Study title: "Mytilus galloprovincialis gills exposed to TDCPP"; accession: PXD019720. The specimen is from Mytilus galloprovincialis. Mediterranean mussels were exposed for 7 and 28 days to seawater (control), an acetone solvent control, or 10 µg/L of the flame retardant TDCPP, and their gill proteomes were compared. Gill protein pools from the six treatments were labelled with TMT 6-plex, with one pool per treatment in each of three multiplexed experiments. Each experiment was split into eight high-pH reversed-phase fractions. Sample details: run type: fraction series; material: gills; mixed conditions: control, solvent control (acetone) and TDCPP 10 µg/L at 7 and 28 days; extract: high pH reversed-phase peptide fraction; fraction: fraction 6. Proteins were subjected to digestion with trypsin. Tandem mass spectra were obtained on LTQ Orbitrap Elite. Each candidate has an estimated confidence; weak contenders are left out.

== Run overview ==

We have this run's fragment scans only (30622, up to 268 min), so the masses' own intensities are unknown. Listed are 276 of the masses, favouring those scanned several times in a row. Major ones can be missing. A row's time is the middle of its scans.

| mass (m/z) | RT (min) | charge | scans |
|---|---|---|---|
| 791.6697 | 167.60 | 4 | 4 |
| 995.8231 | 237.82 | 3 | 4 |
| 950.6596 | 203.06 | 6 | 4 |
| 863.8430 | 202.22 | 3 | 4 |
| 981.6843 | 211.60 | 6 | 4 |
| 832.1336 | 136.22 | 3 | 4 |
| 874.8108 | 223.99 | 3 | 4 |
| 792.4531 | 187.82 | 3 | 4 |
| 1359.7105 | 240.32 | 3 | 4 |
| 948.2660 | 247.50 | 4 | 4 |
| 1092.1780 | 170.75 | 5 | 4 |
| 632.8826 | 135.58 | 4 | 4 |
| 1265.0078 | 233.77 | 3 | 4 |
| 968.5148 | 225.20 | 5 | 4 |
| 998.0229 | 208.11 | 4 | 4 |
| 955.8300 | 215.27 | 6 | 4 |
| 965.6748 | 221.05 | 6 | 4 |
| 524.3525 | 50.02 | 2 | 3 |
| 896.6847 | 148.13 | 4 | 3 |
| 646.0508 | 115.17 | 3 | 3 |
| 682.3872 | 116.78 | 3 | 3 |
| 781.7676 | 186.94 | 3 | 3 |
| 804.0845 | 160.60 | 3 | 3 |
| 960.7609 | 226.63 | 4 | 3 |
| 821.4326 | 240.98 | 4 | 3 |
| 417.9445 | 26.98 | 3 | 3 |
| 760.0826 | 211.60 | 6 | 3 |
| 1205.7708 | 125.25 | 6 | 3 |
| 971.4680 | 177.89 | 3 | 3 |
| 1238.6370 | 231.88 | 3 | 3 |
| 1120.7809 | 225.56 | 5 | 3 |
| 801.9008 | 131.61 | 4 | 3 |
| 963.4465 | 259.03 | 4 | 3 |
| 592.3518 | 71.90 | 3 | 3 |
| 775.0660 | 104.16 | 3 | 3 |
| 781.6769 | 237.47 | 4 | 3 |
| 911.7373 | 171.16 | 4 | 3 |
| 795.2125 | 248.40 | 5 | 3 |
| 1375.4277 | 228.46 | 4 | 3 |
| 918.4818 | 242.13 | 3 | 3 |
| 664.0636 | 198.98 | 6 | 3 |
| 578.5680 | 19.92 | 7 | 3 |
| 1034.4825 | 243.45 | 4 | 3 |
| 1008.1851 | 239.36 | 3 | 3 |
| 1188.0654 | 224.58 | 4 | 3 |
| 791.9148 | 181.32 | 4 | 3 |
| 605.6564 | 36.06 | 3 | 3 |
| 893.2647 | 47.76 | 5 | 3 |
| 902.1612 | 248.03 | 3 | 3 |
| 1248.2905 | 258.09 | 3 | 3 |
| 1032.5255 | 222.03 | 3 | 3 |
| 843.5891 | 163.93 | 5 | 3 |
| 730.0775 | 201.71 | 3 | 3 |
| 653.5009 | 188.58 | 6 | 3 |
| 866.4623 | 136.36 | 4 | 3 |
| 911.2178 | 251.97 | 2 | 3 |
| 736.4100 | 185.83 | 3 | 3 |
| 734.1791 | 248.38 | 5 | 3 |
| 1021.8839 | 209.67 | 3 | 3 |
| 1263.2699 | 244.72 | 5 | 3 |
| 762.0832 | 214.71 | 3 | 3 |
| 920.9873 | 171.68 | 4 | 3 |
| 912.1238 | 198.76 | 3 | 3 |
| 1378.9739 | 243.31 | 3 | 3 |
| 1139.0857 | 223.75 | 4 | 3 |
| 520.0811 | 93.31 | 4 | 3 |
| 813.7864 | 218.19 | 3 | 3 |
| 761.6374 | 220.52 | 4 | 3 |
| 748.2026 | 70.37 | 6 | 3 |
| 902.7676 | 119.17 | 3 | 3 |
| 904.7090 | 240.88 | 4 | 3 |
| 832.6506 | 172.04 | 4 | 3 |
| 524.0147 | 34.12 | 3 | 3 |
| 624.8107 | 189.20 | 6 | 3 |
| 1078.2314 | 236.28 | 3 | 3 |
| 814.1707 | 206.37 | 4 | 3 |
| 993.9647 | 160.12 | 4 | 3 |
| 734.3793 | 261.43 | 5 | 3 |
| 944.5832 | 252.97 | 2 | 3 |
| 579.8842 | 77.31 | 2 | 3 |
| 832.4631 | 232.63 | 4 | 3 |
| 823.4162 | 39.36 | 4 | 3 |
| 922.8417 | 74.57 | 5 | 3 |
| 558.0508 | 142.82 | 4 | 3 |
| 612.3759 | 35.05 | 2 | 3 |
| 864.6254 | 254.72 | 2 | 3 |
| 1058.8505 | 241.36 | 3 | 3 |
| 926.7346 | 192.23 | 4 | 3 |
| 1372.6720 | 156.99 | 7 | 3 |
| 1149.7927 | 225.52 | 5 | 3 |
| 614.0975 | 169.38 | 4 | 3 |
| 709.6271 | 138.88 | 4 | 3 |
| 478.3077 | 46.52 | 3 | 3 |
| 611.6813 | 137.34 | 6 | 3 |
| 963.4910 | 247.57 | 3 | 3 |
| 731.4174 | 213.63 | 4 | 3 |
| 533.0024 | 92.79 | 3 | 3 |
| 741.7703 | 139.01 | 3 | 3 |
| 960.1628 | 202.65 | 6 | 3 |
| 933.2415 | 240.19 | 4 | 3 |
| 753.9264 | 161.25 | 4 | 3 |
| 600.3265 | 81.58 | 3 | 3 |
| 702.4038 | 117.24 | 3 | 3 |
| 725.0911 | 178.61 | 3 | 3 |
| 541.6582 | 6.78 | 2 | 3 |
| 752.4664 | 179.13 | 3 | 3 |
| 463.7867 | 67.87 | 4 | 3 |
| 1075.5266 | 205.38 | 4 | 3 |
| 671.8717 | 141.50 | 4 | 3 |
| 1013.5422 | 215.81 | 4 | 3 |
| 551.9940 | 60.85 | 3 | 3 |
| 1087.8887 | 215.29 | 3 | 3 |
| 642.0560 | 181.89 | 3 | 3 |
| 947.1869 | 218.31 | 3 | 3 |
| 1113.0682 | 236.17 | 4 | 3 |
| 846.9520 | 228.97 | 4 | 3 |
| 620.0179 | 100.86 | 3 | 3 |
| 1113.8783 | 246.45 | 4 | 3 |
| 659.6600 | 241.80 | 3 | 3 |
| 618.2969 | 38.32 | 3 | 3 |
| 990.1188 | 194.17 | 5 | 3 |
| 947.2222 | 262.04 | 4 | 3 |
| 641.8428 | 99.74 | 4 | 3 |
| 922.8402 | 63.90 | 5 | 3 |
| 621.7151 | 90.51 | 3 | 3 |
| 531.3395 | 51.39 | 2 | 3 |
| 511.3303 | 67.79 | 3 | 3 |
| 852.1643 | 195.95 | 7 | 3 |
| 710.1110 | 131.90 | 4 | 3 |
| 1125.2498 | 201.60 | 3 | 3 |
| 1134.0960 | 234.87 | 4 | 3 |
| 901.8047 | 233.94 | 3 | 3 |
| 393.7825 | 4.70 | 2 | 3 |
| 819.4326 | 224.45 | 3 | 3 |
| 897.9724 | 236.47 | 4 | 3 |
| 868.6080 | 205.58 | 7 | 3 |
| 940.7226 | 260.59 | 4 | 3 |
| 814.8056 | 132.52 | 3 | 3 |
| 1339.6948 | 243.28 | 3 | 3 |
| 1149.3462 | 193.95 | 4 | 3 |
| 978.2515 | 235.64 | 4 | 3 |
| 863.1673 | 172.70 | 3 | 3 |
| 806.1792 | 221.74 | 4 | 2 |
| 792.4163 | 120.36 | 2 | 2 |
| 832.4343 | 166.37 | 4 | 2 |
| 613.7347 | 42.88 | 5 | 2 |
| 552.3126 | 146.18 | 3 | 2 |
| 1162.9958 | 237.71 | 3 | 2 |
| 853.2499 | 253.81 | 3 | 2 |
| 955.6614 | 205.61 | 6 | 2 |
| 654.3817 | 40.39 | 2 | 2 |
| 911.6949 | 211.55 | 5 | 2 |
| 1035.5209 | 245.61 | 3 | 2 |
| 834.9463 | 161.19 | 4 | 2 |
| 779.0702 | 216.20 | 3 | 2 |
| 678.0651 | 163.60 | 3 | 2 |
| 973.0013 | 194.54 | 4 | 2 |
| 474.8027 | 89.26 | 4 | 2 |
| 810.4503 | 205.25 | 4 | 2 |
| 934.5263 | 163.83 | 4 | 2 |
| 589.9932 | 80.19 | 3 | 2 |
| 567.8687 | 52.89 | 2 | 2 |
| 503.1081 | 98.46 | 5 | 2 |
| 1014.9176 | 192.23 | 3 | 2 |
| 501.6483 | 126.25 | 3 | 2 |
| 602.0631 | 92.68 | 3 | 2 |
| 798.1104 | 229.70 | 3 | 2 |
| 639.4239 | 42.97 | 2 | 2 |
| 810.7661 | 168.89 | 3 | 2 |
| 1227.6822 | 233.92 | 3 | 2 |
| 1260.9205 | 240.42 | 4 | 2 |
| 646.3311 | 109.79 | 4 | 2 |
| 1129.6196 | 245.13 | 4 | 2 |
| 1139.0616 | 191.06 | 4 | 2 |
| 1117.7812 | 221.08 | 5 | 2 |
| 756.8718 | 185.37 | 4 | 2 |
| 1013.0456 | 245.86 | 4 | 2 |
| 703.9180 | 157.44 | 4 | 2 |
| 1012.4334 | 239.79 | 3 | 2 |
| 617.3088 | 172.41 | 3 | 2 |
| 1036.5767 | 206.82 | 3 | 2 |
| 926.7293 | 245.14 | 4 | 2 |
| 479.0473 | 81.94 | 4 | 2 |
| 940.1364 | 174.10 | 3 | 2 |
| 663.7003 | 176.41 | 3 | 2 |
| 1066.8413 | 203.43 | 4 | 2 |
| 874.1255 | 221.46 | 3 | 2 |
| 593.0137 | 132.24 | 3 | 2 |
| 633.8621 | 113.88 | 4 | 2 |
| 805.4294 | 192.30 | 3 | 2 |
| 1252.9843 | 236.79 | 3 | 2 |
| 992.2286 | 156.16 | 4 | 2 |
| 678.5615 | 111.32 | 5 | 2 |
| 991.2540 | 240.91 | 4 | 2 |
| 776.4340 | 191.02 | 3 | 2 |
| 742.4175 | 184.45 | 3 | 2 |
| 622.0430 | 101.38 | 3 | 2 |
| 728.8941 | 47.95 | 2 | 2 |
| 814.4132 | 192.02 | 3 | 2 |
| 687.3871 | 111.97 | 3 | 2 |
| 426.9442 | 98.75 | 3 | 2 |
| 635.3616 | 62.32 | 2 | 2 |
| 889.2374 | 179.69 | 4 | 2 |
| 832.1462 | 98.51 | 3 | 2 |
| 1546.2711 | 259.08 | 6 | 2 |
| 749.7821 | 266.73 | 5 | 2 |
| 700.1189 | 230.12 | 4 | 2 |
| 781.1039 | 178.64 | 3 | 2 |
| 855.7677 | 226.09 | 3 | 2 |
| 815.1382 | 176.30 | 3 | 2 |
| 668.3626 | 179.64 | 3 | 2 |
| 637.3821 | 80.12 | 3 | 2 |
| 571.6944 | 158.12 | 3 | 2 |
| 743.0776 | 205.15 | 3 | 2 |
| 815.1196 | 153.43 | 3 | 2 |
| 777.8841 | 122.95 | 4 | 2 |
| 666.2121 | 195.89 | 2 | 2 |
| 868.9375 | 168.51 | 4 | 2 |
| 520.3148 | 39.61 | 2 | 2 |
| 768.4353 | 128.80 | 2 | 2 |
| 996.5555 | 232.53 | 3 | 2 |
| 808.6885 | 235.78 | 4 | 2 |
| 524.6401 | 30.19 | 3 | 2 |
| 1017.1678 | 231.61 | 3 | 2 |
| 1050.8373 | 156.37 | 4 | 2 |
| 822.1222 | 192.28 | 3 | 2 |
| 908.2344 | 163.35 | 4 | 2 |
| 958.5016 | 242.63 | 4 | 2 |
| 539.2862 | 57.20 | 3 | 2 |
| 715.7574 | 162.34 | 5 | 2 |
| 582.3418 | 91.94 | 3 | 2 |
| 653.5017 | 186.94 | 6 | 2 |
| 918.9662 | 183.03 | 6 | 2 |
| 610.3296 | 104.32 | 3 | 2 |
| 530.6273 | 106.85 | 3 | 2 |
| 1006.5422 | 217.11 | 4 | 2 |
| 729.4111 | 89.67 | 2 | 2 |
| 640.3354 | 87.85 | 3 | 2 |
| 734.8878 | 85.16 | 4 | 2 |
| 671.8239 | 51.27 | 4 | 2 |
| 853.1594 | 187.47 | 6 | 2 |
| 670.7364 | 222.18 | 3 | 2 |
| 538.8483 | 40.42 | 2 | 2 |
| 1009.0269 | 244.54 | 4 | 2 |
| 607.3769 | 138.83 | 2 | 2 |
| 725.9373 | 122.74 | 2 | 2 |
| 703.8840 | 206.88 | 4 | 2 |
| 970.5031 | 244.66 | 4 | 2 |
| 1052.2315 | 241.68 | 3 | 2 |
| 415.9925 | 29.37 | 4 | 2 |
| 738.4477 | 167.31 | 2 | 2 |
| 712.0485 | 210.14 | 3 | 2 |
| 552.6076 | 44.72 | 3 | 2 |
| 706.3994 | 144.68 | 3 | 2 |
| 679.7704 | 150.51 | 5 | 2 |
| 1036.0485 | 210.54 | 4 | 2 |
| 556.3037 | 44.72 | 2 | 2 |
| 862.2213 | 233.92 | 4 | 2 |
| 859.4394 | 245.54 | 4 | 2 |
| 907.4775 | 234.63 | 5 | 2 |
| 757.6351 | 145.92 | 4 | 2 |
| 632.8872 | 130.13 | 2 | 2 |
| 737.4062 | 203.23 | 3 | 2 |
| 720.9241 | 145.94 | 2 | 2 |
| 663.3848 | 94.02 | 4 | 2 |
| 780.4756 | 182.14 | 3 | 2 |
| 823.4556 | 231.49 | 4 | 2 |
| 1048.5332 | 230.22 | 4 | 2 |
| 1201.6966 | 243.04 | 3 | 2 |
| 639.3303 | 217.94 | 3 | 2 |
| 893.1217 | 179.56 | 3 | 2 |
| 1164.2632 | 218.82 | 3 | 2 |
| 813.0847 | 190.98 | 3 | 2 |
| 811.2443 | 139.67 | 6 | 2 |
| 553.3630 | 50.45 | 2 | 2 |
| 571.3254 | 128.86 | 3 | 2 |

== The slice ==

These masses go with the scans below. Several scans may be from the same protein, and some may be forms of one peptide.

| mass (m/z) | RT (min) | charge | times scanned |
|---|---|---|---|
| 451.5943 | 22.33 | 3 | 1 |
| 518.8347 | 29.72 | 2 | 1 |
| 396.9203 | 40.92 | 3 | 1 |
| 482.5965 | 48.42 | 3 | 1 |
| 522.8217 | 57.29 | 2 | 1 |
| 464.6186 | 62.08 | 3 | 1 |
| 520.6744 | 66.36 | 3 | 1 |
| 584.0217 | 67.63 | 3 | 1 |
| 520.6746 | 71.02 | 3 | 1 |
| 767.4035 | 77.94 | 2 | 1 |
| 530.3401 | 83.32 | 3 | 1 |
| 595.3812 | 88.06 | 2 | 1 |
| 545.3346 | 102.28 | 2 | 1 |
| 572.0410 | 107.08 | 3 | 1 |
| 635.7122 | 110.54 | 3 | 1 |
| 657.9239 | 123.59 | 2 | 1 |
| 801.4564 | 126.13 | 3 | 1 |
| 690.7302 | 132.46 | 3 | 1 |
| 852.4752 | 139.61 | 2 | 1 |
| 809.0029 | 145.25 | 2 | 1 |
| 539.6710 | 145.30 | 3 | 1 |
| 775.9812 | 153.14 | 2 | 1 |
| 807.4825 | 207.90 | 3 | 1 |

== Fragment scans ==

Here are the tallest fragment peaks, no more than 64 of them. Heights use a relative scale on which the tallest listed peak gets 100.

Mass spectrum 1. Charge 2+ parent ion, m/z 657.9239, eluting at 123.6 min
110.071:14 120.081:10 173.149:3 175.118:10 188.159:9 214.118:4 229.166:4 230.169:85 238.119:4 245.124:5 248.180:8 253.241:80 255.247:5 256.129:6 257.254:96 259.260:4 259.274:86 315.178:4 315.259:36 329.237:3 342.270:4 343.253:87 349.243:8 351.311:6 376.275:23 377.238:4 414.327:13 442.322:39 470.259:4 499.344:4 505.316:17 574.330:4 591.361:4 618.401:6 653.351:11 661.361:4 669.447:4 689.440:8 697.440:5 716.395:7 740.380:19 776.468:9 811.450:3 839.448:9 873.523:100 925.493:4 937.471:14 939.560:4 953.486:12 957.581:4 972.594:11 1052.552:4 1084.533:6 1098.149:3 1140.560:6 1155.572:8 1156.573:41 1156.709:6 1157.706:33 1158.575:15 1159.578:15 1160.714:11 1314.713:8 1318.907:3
Interpreted peaks:
873.523: y(6)
343.253: b(1)
230.169: intact tag
442.322: b(2)
315.259: a(1)
376.275: y(1)
505.316: y(2)
414.327: a(2)
972.594: y(7)
776.468: y(5)
689.440: y(4)
256.129: internal PSA
618.401: y(3)
697.440: b(5)
939.560: b(7)
238.119: internal PSA-H2O
669.447: a(5)
Assignment: (+229.16)-LVPSALEK(+229.16) 99%
Protein: Glutathione peroxidase (MGAL_10B089564, A0A8B6FFK4)

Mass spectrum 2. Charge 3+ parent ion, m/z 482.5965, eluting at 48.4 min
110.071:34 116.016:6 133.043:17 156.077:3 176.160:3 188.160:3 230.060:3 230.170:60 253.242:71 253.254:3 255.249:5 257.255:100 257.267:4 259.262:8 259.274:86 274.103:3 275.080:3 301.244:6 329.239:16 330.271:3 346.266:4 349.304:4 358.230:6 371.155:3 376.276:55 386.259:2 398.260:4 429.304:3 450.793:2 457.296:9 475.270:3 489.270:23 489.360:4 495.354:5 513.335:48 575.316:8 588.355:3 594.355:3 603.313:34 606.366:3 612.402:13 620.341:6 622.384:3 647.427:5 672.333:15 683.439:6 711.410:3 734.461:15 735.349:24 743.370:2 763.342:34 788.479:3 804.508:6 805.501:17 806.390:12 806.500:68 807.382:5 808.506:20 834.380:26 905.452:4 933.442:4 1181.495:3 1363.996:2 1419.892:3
Interpreted peaks:
230.170: intact tag
376.276: y(1)
513.335: y(2)
110.071: imm. H
763.342: b(4)
603.313: b(3)
834.380: b(5)
735.349: a(4)
489.270: b(2)
133.043: imm. C(cam)
329.239: b(1)
612.402: y(3)
806.390: a(5)
575.316: a(3)
683.439: y(4)
301.244: a(1)
933.442: b(6)
905.452: a(6)
Assignment: (+229.16)-VC(+57.02)NC(+57.02)AVHK(+229.16) 99%
Protein: protein kinase C (MGAL_10B011140, A0A8B6HM84)

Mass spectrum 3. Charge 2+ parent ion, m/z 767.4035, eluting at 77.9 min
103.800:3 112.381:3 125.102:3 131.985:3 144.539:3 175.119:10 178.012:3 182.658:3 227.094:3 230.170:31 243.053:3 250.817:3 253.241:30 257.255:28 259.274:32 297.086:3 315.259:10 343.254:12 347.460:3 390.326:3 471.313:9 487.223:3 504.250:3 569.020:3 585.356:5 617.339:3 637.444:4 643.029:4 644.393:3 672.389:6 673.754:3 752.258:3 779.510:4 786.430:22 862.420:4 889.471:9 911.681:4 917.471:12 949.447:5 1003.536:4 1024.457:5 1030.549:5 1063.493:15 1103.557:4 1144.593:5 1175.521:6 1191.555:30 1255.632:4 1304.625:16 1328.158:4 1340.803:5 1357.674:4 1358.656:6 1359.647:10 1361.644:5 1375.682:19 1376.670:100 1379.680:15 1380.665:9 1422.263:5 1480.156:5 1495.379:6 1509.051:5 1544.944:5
Interpreted peaks:
230.170: intact tag
1191.555: y(10)
786.430: b(5)
1063.493: y(9)
917.471: b(6)
343.254: b(1)
175.119: y(1)
315.259: a(1)
889.471: a(6)
471.313: b(2)
672.389: b(4)
1030.549: b(7)
1144.593: b(8)
585.356: b(3)
949.447: y(8)
1255.632: b(9)-NH3
862.420: y(7)
617.339: y(5)
644.393: a(4)
487.223: y(4)-NH3
504.250: y(4)
Assignment: (+229.16)-IQNSNMLNQSR 99%
Protein: V-type H+-transporting ATPase subunit E (MGAL_10B062376, A0A8B6C2G0)

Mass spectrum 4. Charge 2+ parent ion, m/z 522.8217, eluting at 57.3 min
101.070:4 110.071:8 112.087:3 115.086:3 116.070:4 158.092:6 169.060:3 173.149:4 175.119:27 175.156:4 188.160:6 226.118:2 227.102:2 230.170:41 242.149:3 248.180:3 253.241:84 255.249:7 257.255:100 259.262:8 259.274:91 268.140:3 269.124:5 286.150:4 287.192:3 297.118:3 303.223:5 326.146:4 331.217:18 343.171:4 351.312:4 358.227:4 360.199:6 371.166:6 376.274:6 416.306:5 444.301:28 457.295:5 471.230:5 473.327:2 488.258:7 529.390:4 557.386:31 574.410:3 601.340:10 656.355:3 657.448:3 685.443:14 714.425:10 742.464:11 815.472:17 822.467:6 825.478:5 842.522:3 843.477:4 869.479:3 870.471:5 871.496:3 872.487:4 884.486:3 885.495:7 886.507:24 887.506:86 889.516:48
Interpreted peaks:
230.170: intact tag
557.386: b(3)
444.301: b(2)
175.119: y(1)
331.217: b(1)
685.443: b(4)
742.464: b(5)
714.425: y(6)
601.340: y(5)
488.258: y(4)
158.092: y(1)-NH3
360.199: y(3)
416.306: a(2)
303.223: a(1)
471.230: y(4)-NH3
343.171: y(3)-NH3
101.070: imm. Q
286.150: y(2)-NH3
529.390: a(3)
657.448: a(4)
112.087: imm. R-NH3
Assignment: (+229.16)-TILQGQR 99%
Protein: Large ribosomal subunit protein uL13 (MGAL_10B071448, A0A8B6G7J5)

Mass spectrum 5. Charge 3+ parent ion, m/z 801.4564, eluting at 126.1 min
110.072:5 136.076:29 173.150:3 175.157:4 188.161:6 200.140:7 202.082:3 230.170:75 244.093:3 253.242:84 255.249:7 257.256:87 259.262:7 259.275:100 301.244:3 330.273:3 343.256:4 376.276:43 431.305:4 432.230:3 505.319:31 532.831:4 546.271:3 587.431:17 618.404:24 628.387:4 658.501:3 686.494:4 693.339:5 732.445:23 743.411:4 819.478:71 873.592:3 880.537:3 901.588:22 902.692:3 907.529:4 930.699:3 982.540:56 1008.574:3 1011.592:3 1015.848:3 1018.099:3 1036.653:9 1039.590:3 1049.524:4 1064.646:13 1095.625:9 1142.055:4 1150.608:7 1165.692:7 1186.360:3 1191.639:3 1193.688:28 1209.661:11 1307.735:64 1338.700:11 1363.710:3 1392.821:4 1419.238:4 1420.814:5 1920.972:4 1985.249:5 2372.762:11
Interpreted peaks:
230.170: intact tag
819.478: y(5)
1307.735: b(7)
982.540: y(6)
376.276: y(1)
505.319: y(2)
136.076: imm. Y
1193.688: b(6)
618.404: y(3)
732.445: y(4)
901.588: b(4)
587.431: b(1)
1064.646: b(5)
1338.700: y(9)
1209.661: y(8)
1036.653: a(5)
1095.625: y(7)
1165.692: a(6)
1420.814: b(8)
686.494: b(2)
1392.821: a(8)
532.831: b(5)^2+
202.082: internal SN
873.592: a(4)
1191.639: y(8)-H2O
244.093: internal EN
658.501: a(2)
Assignment: (+229.16)-K(+229.16)VTNYENLYSNLEK(+229.16) 99%
Protein: Shootin-1 (MGAL_10B072167, A0A8B6HQX5)

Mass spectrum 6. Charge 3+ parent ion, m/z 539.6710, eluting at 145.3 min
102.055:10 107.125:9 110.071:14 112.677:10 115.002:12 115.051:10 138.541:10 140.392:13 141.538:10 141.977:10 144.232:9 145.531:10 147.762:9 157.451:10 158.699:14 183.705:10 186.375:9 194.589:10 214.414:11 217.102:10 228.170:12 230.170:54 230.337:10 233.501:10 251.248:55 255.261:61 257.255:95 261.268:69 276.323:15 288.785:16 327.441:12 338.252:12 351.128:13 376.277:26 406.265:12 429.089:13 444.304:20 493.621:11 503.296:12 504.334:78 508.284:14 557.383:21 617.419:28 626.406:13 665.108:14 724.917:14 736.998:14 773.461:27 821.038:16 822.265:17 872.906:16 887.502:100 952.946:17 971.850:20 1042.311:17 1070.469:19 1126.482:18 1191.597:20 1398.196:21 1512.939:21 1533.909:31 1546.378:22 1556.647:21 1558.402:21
Interpreted peaks:
887.502: b(6)
504.334: y(2)
230.170: intact tag
617.419: y(3)
773.461: b(5)
376.277: y(1)
557.383: b(3)
444.304: b(2)
626.406: b(4)-H2O
102.055: imm. E
Assignment: (+229.16)-ITLSENLIQK(+229.16) 99%
Protein: MACPF domain-containing protein (MGAL_10B089165, A0A8B6GXS6)

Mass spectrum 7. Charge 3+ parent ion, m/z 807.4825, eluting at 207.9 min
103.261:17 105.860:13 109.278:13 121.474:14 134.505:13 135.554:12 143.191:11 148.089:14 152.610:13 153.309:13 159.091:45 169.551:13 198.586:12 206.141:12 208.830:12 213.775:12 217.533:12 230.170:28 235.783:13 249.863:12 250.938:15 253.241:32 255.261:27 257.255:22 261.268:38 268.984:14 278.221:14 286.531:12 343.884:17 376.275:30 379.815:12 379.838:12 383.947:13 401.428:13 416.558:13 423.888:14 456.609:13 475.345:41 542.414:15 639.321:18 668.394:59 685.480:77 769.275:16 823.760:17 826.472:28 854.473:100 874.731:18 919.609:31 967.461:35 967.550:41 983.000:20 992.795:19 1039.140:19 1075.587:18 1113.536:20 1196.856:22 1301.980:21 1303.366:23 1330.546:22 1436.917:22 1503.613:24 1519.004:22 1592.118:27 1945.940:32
Interpreted peaks:
854.473: b(6)
685.480: y(4)
668.394: b(5)
159.091: imm. W
967.550: b(7)
475.345: y(2)
376.275: y(1)
826.472: a(6)
230.170: intact tag
639.321: internal PAGNWI
Assignment: (+229.16)-VPAGNWILIEGIDQPIVK(+229.16) 90%
Protein: 116 kDa U5 small nuclear ribonucleoprotein component (MGAL_10B004297, A0A8B6CI49)

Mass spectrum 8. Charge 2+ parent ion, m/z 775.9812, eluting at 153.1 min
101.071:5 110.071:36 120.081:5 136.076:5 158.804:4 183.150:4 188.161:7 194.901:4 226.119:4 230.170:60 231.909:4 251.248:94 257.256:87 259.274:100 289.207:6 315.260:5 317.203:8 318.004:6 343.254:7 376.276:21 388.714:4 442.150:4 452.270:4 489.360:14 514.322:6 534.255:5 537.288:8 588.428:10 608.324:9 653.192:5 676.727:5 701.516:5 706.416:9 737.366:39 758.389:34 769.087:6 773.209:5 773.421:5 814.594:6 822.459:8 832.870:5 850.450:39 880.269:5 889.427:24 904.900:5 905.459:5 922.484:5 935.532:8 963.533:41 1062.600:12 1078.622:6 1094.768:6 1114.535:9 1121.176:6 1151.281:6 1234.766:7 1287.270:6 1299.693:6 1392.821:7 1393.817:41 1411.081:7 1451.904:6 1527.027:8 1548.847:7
Interpreted peaks:
230.170: intact tag
963.533: b(7)
850.450: b(6)
737.366: b(5)
376.276: y(1)
489.360: y(2)
1062.600: b(8)
588.428: y(3)
608.324: b(4)
317.203: b(1)
537.288: b(3)
822.459: a(6)
1234.766: y(9)
814.594: y(5)
289.207: a(1)
701.516: y(4)
136.076: imm. Y
452.270: a(2)
Assignment: (+229.16)-SYGAELLVIK(+229.16) 99%
Protein: 2'-5'-oligoadenylate synthetase 1 domain-containing protein (MGAL_10B081065, A0A8B6D4F3)

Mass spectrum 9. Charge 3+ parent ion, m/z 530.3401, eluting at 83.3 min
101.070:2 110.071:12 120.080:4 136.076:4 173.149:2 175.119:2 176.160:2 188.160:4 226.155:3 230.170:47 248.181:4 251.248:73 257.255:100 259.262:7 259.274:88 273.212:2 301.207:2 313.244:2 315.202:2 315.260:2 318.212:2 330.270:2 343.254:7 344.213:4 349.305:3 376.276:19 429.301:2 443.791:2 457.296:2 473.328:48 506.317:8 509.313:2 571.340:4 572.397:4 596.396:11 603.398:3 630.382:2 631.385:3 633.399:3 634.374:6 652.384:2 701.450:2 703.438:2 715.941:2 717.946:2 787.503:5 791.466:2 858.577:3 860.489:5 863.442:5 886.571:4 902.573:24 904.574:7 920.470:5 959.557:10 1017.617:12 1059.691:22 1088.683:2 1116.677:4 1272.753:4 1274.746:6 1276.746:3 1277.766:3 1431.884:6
Interpreted peaks:
473.328: y(2)
230.170: intact tag
376.276: y(1)
1017.617: b(5)
787.503: b(3)
1116.677: b(6)
886.571: b(4)
572.397: y(3)
858.577: a(4)
301.207: b(1)
1088.683: a(6)
273.212: a(1)
509.313: b(5)^2+
703.438: y(4)
443.791: b(4)^2+
Assignment: (+229.16)-AK(+229.16)EVMVPK(+229.16) 99%
Protein: Glutathione S-transferase (MGAL_10B082469, A0A8B6E267)

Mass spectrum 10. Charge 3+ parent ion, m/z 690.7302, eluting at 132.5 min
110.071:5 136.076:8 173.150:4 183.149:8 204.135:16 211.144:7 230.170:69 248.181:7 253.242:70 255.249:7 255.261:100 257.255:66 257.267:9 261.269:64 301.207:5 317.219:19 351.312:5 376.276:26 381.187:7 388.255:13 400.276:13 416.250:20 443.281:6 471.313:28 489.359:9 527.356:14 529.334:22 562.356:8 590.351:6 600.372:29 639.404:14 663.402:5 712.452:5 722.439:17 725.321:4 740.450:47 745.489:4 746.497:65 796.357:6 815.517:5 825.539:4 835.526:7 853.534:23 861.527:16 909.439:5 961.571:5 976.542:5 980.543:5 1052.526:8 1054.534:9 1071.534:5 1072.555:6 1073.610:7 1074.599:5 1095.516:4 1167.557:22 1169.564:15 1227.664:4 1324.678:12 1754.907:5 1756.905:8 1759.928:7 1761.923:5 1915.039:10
Interpreted peaks:
230.170: intact tag
746.497: y(5)
600.372: b(3)
376.276: y(1)
529.334: b(2)
416.250: b(1)
861.527: y(6)
388.255: a(1)
1324.678: b(10)
489.359: y(2)
1073.610: y(8)
980.543: b(7)-NH3
Assignment: (+229.16)-WLAPGSRPDN(+0.98)GSLIK(+229.16) 99%
Protein: Dihydropteridine reductase (MGAL_10B048797, A0A8B6E8V1)

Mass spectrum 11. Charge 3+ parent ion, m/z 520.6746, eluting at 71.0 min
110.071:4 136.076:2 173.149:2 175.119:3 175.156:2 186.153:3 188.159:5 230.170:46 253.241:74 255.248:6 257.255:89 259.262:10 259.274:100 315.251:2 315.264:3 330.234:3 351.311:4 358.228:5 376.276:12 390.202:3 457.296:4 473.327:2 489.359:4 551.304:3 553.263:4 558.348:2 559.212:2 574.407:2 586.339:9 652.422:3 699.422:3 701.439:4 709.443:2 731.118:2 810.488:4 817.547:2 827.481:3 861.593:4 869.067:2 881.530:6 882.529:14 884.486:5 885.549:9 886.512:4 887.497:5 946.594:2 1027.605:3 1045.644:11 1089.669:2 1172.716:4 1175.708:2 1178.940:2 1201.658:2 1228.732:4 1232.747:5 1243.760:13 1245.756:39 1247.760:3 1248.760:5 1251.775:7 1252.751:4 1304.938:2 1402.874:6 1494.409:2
Interpreted peaks:
230.170: intact tag
376.276: y(1)
586.339: b(3)
358.228: b(1)
861.593: y(3)
457.296: b(2)
699.422: b(4)
827.481: b(5)
330.234: a(1)
558.348: a(3)
Assignment: (+229.16)-QVELQK(+229.16)K(+229.16) 90%
Protein: V-type H+-transporting ATPase subunit E (MGAL_10B062376, A0A8B6C2G0)

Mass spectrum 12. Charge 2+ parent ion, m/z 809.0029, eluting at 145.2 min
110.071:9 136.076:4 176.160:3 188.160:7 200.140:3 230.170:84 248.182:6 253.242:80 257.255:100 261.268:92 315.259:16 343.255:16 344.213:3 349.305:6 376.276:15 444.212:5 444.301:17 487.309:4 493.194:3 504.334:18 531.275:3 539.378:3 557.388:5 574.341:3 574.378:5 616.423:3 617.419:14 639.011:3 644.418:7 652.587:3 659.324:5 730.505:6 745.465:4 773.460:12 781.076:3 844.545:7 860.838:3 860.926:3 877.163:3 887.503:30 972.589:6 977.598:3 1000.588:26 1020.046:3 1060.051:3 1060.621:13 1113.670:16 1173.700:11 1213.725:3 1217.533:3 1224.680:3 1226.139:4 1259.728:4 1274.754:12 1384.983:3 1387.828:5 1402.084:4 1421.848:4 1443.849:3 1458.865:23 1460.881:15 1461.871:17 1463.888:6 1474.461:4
Same neutral mass as scan 6, in a different charge state and at about the same time. Recurring here: that scan's b(2), b(3), b(5), b(6), y(1), y(2) and y(3).
Interpreted peaks:
230.170: intact tag
887.503: b(6)
1000.588: b(7)
504.334: y(2)
444.301: b(2)
315.259: a(1)
343.255: b(1)
1113.670: b(8)
376.276: y(1)
617.419: y(3)
1060.621: y(7)
1274.754: y(9)
773.460: b(5)
1173.700: y(8)
644.418: b(4)
844.545: y(5)
972.589: a(7)
730.505: y(4)
557.388: b(3)
444.212: internal LSEN
745.465: a(5)
487.309: y(2)-NH3
616.423: a(4)
539.378: b(3)-H2O
Assignment: (+229.16)-ITLSENLIQK(+229.16) 99%
Protein: MACPF domain-containing protein (MGAL_10B089165, A0A8B6GXS6)

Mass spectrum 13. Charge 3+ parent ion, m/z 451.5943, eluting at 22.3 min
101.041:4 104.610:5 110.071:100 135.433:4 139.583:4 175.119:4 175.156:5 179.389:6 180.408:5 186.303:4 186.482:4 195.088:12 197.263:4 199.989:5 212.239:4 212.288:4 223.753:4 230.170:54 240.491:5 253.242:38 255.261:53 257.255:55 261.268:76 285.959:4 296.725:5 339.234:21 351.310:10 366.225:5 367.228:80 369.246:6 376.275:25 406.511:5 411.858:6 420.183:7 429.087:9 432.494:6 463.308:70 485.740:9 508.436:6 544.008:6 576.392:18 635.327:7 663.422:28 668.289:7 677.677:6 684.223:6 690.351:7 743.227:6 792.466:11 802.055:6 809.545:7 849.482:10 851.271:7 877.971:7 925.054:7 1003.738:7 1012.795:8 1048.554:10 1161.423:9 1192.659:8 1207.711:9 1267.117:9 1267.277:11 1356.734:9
Interpreted peaks:
110.071: imm. H
367.228: b(1)
463.308: y(2)
230.170: intact tag
663.422: y(4)
376.275: y(1)
339.234: a(1)
576.392: y(3)
792.466: y(5)
849.482: y(6)
690.351: b(4)
Assignment: (+229.16)-HHGESLSK(+229.16) 99%
Protein: 2'-5'-oligoadenylate synthetase 1 domain-containing protein (MGAL_10B081065, A0A8B6D4F3)

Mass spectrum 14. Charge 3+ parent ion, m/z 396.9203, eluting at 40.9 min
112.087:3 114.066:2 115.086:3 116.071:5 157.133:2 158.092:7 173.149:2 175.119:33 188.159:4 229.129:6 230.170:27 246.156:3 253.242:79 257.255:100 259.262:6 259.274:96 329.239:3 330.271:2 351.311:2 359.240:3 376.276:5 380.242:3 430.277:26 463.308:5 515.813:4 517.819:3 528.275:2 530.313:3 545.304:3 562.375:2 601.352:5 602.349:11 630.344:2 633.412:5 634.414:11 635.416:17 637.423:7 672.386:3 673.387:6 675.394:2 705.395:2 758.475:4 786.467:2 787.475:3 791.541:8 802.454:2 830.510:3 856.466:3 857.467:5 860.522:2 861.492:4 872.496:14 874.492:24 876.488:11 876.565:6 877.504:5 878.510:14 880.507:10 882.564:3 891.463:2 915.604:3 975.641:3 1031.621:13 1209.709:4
Interpreted peaks:
175.119: y(1)
230.170: intact tag
430.277: y(4)
158.092: y(1)-NH3
229.129: y(2)-NH3
830.510: b(4)
380.242: b(3)^2+
545.304: y(5)
359.240: y(3)
246.156: y(2)
112.087: imm. R-NH3
528.275: y(5)-NH3
Assignment: (+229.16)-GK(+229.16)DALAR 90%
Protein: Large ribosomal subunit protein uL13 (MGAL_10B071448, A0A8B6G7J5)

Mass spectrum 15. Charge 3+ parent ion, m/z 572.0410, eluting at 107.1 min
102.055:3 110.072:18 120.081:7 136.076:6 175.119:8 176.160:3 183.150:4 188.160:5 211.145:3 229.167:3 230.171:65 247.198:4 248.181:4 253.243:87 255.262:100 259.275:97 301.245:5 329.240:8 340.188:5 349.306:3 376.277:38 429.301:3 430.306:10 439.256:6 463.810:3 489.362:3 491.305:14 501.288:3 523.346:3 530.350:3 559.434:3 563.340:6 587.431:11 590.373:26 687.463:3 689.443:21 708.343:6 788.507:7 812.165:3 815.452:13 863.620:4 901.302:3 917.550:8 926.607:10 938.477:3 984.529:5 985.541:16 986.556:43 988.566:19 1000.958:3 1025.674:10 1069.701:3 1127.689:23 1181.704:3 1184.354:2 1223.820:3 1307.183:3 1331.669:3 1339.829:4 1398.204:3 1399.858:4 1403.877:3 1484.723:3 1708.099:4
Interpreted peaks:
230.171: intact tag
376.277: y(1)
590.373: y(3)
1127.689: y(8)
689.443: y(4)
491.305: y(2)
587.431: b(1)
926.607: b(4)
1025.674: b(5)
917.550: y(6)
788.507: y(5)
439.256: internal PIEV
340.188: internal PIE
1223.820: b(7)
463.810: b(4)^2+
102.055: imm. E
559.434: a(1)
Assignment: (+229.16)-K(+229.16)PIEVVVDK(+229.16) 99%
Protein: Nostrin (MGAL_10B053738, A0A8B6CCN8)

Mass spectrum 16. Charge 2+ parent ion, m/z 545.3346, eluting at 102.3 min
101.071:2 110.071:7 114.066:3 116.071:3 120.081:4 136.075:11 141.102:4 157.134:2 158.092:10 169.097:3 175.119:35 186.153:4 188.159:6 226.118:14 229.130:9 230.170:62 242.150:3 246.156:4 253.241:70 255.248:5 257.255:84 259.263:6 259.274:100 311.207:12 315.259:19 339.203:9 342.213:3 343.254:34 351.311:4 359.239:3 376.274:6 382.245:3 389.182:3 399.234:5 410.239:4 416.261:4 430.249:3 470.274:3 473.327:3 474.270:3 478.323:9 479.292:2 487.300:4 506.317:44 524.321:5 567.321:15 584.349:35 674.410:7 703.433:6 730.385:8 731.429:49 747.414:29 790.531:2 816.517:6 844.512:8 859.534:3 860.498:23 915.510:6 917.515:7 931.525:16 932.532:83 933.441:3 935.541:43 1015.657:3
Interpreted peaks:
230.170: intact tag
731.429: b(5)
506.317: b(2)
584.349: y(6)
175.119: y(1)
343.254: b(1)
747.414: y(7)
315.259: a(1)
567.321: y(6)-NH3
226.118: internal PAG
136.075: imm. Y
158.092: y(1)-NH3
229.130: y(2)-NH3
339.203: internal PAGL
478.323: a(2)
844.512: b(6)
730.385: y(7)-NH3
674.410: b(4)
703.433: a(5)
816.517: a(6)
399.234: y(4)-NH3
246.156: y(2)
410.239: internal PAGLA
416.261: y(4)
487.300: y(5)
389.182: internal YPAG
242.150: internal AGL
342.213: y(3)-NH3
359.239: y(3)
470.274: y(5)-NH3
Assignment: (+229.16)-LYPAGLAR 99%
Protein: V-type proton ATPase subunit (MGAL_10B042945, A0A8B6G7D2)

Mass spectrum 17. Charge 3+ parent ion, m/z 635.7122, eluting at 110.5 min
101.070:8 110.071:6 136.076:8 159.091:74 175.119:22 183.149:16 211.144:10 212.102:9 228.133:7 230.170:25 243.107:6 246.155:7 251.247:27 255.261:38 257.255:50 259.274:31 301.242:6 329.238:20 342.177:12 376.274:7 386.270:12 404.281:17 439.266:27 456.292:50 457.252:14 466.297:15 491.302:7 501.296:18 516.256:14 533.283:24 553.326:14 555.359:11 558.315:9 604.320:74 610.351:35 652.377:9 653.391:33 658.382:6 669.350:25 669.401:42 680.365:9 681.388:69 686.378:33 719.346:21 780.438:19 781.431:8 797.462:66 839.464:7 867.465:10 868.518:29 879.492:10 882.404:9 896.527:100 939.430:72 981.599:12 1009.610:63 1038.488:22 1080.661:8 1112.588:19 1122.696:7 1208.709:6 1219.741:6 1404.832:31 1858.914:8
Interpreted peaks:
797.462: y(7)
456.292: y(4)
669.401: y(6)
610.351: b(9)-NH3^2+
686.378: b(4)
1404.832: y(13)
439.266: y(4)-NH3
669.350: b(4)-NH3
230.170: intact tag
175.119: y(1)
780.438: y(7)-NH3
501.296: b(2)
183.149: internal PL-CO
386.270: b(1)
342.177: internal VQN
555.359: y(5)
879.492: b(6)-NH3
211.144: internal PL
652.377: y(6)-NH3
558.315: b(3)
101.070: imm. Q
1122.696: y(10)
246.155: y(2)
228.133: internal VQ
243.107: internal QN
658.382: a(4)
1219.741: y(11)
Assignment: (+229.16)-RN(+0.98)GQPLLVQNVPIAR 99%
Protein: Uncharacterized protein (MGAL_10B042003, A0A8B6BYF3)

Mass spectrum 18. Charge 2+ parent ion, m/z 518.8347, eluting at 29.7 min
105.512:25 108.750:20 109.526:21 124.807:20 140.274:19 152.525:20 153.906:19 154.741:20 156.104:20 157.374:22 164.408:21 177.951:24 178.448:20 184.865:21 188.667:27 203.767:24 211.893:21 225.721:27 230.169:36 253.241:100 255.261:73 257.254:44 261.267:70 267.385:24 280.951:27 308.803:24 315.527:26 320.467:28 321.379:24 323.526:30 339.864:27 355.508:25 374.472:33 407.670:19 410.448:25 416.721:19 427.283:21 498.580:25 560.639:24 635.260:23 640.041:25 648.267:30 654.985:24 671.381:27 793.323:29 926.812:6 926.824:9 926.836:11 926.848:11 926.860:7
Interpreted peaks: none made
Assignment: not identified

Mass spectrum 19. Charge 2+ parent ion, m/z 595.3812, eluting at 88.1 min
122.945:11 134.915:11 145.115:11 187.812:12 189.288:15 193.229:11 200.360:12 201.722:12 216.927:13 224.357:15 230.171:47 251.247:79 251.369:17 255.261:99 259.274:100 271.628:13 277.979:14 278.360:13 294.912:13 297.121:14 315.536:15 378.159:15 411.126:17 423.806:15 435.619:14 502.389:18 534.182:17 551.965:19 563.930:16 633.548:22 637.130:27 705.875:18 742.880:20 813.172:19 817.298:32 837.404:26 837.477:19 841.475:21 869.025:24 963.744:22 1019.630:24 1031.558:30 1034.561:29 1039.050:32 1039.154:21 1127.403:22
Interpreted peaks: none made
Assignment: not identified

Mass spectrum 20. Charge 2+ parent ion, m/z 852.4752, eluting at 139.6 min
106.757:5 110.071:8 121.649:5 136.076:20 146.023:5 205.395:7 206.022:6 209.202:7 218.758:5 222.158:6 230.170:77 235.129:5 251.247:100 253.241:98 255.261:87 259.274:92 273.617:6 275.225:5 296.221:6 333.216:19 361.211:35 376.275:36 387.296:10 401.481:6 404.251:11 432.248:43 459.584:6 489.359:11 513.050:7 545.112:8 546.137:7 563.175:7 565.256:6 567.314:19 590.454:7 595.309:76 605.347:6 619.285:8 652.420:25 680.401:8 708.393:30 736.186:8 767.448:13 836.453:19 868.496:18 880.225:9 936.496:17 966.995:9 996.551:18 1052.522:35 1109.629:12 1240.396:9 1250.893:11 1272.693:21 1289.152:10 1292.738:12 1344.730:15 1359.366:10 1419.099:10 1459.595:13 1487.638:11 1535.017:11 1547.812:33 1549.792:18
Interpreted peaks:
230.170: intact tag
595.309: b(3)
432.248: b(2)
376.275: y(1)
361.211: b(1)
1052.522: b(7)
708.393: b(4)
652.420: y(3)
1272.693: y(8)
136.076: imm. Y
333.216: a(1)
836.453: b(5)
567.314: a(3)
868.496: y(5)
996.551: y(6)
767.448: y(4)
1109.629: y(7)
489.359: y(2)
404.251: a(2)
680.401: a(4)
Assignment: (+229.16)-MAYIQTDYIK(+229.16) 99%
Protein: Uncharacterized protein (MGAL_10B091382, A0A8B6CJU8)

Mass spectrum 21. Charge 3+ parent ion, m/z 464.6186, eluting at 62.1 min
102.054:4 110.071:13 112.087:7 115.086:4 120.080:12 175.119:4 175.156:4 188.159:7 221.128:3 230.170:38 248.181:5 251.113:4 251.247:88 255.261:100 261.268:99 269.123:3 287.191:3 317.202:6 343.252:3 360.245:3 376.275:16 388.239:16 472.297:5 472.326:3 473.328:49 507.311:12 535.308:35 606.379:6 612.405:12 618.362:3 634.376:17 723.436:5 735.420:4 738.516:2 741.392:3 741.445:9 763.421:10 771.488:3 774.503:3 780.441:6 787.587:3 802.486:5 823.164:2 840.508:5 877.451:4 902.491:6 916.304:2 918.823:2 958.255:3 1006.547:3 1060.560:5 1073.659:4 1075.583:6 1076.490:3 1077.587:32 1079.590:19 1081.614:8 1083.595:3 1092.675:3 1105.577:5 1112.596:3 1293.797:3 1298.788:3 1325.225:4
Interpreted peaks:
473.328: y(2)
230.170: intact tag
535.308: b(3)
634.376: b(4)
388.239: b(2)
376.275: y(1)
507.311: a(3)
612.405: y(3)-NH3
120.080: imm. F
763.421: b(5)
741.445: y(4)-NH3
112.087: imm. R-NH3
606.379: a(4)
902.491: b(6)-NH3
840.508: y(5)-NH3
102.054: imm. E
735.420: a(5)
287.191: b(1)
360.245: a(2)
Assignment: (+229.16)-GTFVERPK(+229.16) 99%
Protein: U1 small nuclear ribonucleoprotein A (MGAL_10B086319, A0A8B6CJM7)

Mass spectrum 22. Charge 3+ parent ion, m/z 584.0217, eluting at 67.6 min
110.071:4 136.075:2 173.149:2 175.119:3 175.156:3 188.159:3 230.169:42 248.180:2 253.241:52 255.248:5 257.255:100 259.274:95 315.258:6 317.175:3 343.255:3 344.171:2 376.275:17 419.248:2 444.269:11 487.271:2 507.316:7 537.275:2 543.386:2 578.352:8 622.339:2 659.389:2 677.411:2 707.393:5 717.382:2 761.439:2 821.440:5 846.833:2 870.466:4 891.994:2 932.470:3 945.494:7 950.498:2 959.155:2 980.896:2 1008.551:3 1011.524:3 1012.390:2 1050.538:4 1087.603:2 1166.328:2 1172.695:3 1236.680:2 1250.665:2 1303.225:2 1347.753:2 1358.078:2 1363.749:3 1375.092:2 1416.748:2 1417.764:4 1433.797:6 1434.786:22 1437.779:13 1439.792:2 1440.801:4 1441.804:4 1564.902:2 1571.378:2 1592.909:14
Interpreted peaks:
230.169: intact tag
376.275: y(1)
578.352: y(3)
507.316: y(2)
315.258: a(1)
821.440: y(5)
707.393: y(4)
1050.538: y(7)
343.255: b(1)
1172.695: b(6)
932.470: y(6)-NH3
Assignment: (+229.16)-IK(+229.16)TQNEAMK(+229.16) 90%
Protein: Shootin-1 (MGAL_10B072167, A0A8B6HQX5)

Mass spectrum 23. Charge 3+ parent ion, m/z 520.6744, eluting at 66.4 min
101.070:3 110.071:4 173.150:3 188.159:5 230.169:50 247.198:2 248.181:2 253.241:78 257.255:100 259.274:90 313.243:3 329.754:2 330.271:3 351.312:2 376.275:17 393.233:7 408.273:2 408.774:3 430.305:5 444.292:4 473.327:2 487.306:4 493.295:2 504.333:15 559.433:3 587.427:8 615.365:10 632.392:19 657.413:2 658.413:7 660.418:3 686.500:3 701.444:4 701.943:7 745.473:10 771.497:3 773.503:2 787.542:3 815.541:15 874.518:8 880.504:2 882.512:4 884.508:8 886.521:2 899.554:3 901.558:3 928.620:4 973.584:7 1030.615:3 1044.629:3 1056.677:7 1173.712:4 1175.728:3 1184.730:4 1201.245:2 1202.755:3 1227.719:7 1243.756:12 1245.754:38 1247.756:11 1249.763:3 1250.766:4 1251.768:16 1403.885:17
Interpreted peaks:
230.169: intact tag
632.392: y(3)
376.275: y(1)
504.333: y(2)
815.541: b(3)
745.473: y(4)
615.365: y(3)-NH3
587.427: b(1)
874.518: y(5)
973.584: y(6)
1056.677: b(5)
928.620: b(4)
1184.730: b(6)
101.070: imm. Q
686.500: b(2)
559.433: a(1)
787.542: a(3)
408.273: b(3)^2+
Assignment: (+229.16)-K(+229.16)VEIQQK(+229.16) 99%
Protein: Hsp90 chaperone protein kinase-targeting subunit (MGAL_10B003765, A0A8B6E8R1)

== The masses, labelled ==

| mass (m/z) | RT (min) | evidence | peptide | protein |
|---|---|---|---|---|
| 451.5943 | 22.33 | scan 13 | (+229.16)-HHGESLSK(+229.16) | 2'-5'-oligoadenylate synthetase 1 domain-containing protein (A0A8B6D4F3) |
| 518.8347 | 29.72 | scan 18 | unknown | - |
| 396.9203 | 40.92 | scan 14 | (+229.16)-GK(+229.16)DALAR | Large ribosomal subunit protein uL13 (A0A8B6G7J5) |
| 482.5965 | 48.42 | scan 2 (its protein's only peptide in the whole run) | (+229.16)-VC(+57.02)NC(+57.02)AVHK(+229.16) | protein kinase C (A0A8B6HM84) (rests on one peptide) |
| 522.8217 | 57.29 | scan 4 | (+229.16)-TILQGQR | Large ribosomal subunit protein uL13 (A0A8B6G7J5) |
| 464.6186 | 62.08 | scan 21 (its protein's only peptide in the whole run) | (+229.16)-GTFVERPK(+229.16) | U1 small nuclear ribonucleoprotein A (A0A8B6CJM7) (rests on one peptide) |
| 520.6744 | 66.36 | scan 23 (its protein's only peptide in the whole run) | (+229.16)-K(+229.16)VEIQQK(+229.16) | Hsp90 chaperone protein kinase-targeting subunit (A0A8B6E8R1) (rests on one peptide) |
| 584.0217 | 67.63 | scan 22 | (+229.16)-IK(+229.16)TQNEAMK(+229.16) | Shootin-1 (A0A8B6HQX5) |
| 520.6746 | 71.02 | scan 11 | (+229.16)-QVELQK(+229.16)K(+229.16) | V-type H+-transporting ATPase subunit E (A0A8B6C2G0) |
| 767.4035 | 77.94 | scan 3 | (+229.16)-IQNSNMLNQSR | V-type H+-transporting ATPase subunit E (A0A8B6C2G0) |
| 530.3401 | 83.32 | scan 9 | (+229.16)-AK(+229.16)EVMVPK(+229.16) | Glutathione S-transferase (A0A8B6E267) |
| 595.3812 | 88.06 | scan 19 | unknown | - |
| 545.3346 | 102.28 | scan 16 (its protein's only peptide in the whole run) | (+229.16)-LYPAGLAR | V-type proton ATPase subunit (A0A8B6G7D2) (rests on one peptide) |
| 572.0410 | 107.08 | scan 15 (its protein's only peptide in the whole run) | (+229.16)-K(+229.16)PIEVVVDK(+229.16) | Nostrin (A0A8B6CCN8) (rests on one peptide) |
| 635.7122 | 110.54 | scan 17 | (+229.16)-RN(+0.98)GQPLLVQNVPIAR | Uncharacterized protein (A0A8B6BYF3) |
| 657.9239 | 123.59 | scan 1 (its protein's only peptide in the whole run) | (+229.16)-LVPSALEK(+229.16) | Glutathione peroxidase (A0A8B6FFK4) (rests on one peptide) |
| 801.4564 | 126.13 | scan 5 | (+229.16)-K(+229.16)VTNYENLYSNLEK(+229.16) | Shootin-1 (A0A8B6HQX5) |
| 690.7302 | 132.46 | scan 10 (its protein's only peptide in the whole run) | (+229.16)-WLAPGSRPDN(+0.98)GSLIK(+229.16) | Dihydropteridine reductase (A0A8B6E8V1) (rests on one peptide) |
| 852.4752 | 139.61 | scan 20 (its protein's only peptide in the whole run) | (+229.16)-MAYIQTDYIK(+229.16) | Uncharacterized protein (A0A8B6CJU8) (rests on one peptide) |
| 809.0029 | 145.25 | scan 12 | (+229.16)-ITLSENLIQK(+229.16) | MACPF domain-containing protein (A0A8B6GXS6) |
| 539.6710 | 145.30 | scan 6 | (+229.16)-ITLSENLIQK(+229.16) | MACPF domain-containing protein (A0A8B6GXS6) |
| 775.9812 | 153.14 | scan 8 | (+229.16)-SYGAELLVIK(+229.16) | 2'-5'-oligoadenylate synthetase 1 domain-containing protein (A0A8B6D4F3) |
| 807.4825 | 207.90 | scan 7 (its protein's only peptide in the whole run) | (+229.16)-VPAGNWILIEGIDQPIVK(+229.16) | 116 kDa U5 small nuclear ribonucleoprotein component (A0A8B6CI49) (rests on one peptide) |

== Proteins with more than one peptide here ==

- Scans 3 and 11: 2 peptides of V-type H+-transporting ATPase subunit E (MGAL_10B062376, A0A8B6C2G0). These scans cover residues 63-80 of its 226 residues.
- Scans 4 and 14: 2 peptides of Large ribosomal subunit protein uL13 (MGAL_10B071448, A0A8B6G7J5). These scans cover residues 27-33 and 96-102 of its 203 residues.
- Scans 5 and 22: 2 peptides of Shootin-1 (MGAL_10B072167, A0A8B6HQX5). These scans cover residues 239-247 and 320-333 of its 453 residues.
- Scans 8 and 13: 2 peptides of 2'-5'-oligoadenylate synthetase 1 domain-containing protein (MGAL_10B081065, A0A8B6D4F3). These scans cover residues 41-48 and 226-235 of its 334 residues.